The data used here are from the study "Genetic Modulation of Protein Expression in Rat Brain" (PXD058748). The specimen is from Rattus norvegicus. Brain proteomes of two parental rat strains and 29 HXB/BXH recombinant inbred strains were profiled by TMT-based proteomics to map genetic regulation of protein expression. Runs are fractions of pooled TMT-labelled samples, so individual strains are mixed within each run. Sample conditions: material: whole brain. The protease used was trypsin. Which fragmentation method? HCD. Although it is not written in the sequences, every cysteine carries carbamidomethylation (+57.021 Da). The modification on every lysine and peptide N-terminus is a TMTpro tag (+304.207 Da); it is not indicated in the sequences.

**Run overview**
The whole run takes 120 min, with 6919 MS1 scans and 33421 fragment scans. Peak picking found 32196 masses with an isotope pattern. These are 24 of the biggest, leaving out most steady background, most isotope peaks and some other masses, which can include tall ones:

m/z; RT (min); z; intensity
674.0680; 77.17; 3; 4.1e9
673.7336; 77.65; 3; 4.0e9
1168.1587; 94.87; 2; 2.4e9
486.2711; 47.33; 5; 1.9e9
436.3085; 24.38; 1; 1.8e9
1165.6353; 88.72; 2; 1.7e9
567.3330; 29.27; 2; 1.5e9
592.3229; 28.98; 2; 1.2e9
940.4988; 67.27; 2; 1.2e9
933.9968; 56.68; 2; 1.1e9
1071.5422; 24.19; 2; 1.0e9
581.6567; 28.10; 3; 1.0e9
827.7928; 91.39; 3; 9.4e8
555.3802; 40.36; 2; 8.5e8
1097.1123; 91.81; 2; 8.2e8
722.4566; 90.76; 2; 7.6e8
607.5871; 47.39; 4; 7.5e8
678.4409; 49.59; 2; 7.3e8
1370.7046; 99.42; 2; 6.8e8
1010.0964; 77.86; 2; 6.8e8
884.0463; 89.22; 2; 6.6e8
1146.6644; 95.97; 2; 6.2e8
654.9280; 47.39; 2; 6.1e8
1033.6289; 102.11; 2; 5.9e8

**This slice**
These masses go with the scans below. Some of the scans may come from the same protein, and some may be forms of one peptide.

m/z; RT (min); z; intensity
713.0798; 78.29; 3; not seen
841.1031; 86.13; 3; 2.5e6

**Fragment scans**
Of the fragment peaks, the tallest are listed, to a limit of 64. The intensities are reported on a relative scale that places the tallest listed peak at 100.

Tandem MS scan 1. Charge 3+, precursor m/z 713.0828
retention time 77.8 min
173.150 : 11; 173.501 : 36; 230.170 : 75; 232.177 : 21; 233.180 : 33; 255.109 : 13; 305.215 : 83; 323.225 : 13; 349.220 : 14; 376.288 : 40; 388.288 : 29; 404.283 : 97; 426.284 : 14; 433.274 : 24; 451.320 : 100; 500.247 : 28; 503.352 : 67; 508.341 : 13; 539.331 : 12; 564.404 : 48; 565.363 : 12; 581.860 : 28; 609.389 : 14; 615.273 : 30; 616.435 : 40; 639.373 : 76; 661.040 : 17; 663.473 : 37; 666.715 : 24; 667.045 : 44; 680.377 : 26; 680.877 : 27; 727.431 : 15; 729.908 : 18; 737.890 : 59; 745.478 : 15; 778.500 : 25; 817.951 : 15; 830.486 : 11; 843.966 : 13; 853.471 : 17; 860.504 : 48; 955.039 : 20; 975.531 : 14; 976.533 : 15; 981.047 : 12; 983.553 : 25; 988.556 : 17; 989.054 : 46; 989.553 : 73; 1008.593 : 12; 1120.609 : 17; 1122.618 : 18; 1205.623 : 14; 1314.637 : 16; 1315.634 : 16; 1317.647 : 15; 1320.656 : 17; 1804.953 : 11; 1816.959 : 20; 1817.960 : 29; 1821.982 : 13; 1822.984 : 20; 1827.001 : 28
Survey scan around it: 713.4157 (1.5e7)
Marked peaks:
305.215,cleaved tag
376.288,a1+
404.283,b1+
451.320,y1+
500.247,int(DDRI)
503.352,b2+
564.404,y2+
581.860,y7++
616.435,b3+
639.373,y8++
663.473,y3+
680.377,b9++
680.877,b9++ M+1
737.890,b10++
745.478,b4+
778.500,y4+
817.951,y11++
843.966,b12++
860.504,b5+
975.531,b6+
976.533,b6+ M+1
Candidates, best first: {"VVIEDDRIDDVLK": 0.99}
Protein: Calcium/calmodulin-dependent protein kinase II inhibitor 1 (Camk2n1, Q9JI15) (or a close relative)

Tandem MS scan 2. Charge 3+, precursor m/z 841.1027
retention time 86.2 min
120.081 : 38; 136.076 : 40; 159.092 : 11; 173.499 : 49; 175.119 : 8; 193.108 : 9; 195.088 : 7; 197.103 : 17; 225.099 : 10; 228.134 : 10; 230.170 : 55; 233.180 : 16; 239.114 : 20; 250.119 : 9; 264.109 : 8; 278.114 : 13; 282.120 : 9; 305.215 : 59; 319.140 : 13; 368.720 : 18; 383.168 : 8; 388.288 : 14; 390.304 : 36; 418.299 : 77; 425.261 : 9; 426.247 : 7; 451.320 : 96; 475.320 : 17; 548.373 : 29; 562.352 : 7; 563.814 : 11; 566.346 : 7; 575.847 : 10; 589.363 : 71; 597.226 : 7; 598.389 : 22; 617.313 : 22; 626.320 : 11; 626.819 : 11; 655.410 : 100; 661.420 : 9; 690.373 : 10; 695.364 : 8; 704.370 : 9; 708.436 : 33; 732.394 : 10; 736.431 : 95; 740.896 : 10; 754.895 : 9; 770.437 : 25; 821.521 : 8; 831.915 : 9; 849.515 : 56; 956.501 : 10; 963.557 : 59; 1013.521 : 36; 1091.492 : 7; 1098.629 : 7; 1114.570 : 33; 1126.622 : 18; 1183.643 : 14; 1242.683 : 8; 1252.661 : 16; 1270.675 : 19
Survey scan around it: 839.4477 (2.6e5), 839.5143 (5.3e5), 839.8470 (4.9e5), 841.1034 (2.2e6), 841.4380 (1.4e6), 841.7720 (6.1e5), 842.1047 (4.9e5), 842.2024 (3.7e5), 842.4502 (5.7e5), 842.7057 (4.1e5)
Marked peaks:
120.081,immonium F
136.076,immonium Y
197.103,int(SH-CO)
225.099,int(SH)
228.134,int(LN)
239.114,int(HT)
250.119,int(NY-CO)
264.109,int(GSH-H2O)
278.114,int(NY)
282.120,int(GSH)
305.215,cleaved tag
319.140,int(GNF)
383.168,int(GSHT)
390.304,a1+
418.299,b1+
451.320,y1+
475.320,b2+
589.363,b3+
598.389,y2+
617.313,y9-H2O++
626.320,y9++
626.819,y9++ M+1
655.410,y3+
695.364,b10-H2O++
704.370,b10++
708.436,a4+
736.431,b4+
754.895,b11++
770.437,y4+
821.521,a5+
831.915,b13-H2O++
849.515,b5+
956.501,y6+
963.557,b6+
1013.521,y7+
1098.629,a7+
1114.570,y8+
1126.622,b7+
1183.643,b8+
1242.683,a9+
1252.661,b9-H2O+
1270.675,b9+
Candidates, best first: {"IGNFLNYGSHTGDADGFK": 0.99}
Protein: Inverted formin 2 (Inf2, A0ABK0LVR6)

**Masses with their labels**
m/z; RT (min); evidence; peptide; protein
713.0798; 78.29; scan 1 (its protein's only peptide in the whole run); VVIEDDRIDDVLK; Camk2n1 (or a close relative) (rests on one peptide)
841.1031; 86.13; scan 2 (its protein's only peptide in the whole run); IGNFLNYGSHTGDADGFK; Inf2 (rests on one peptide)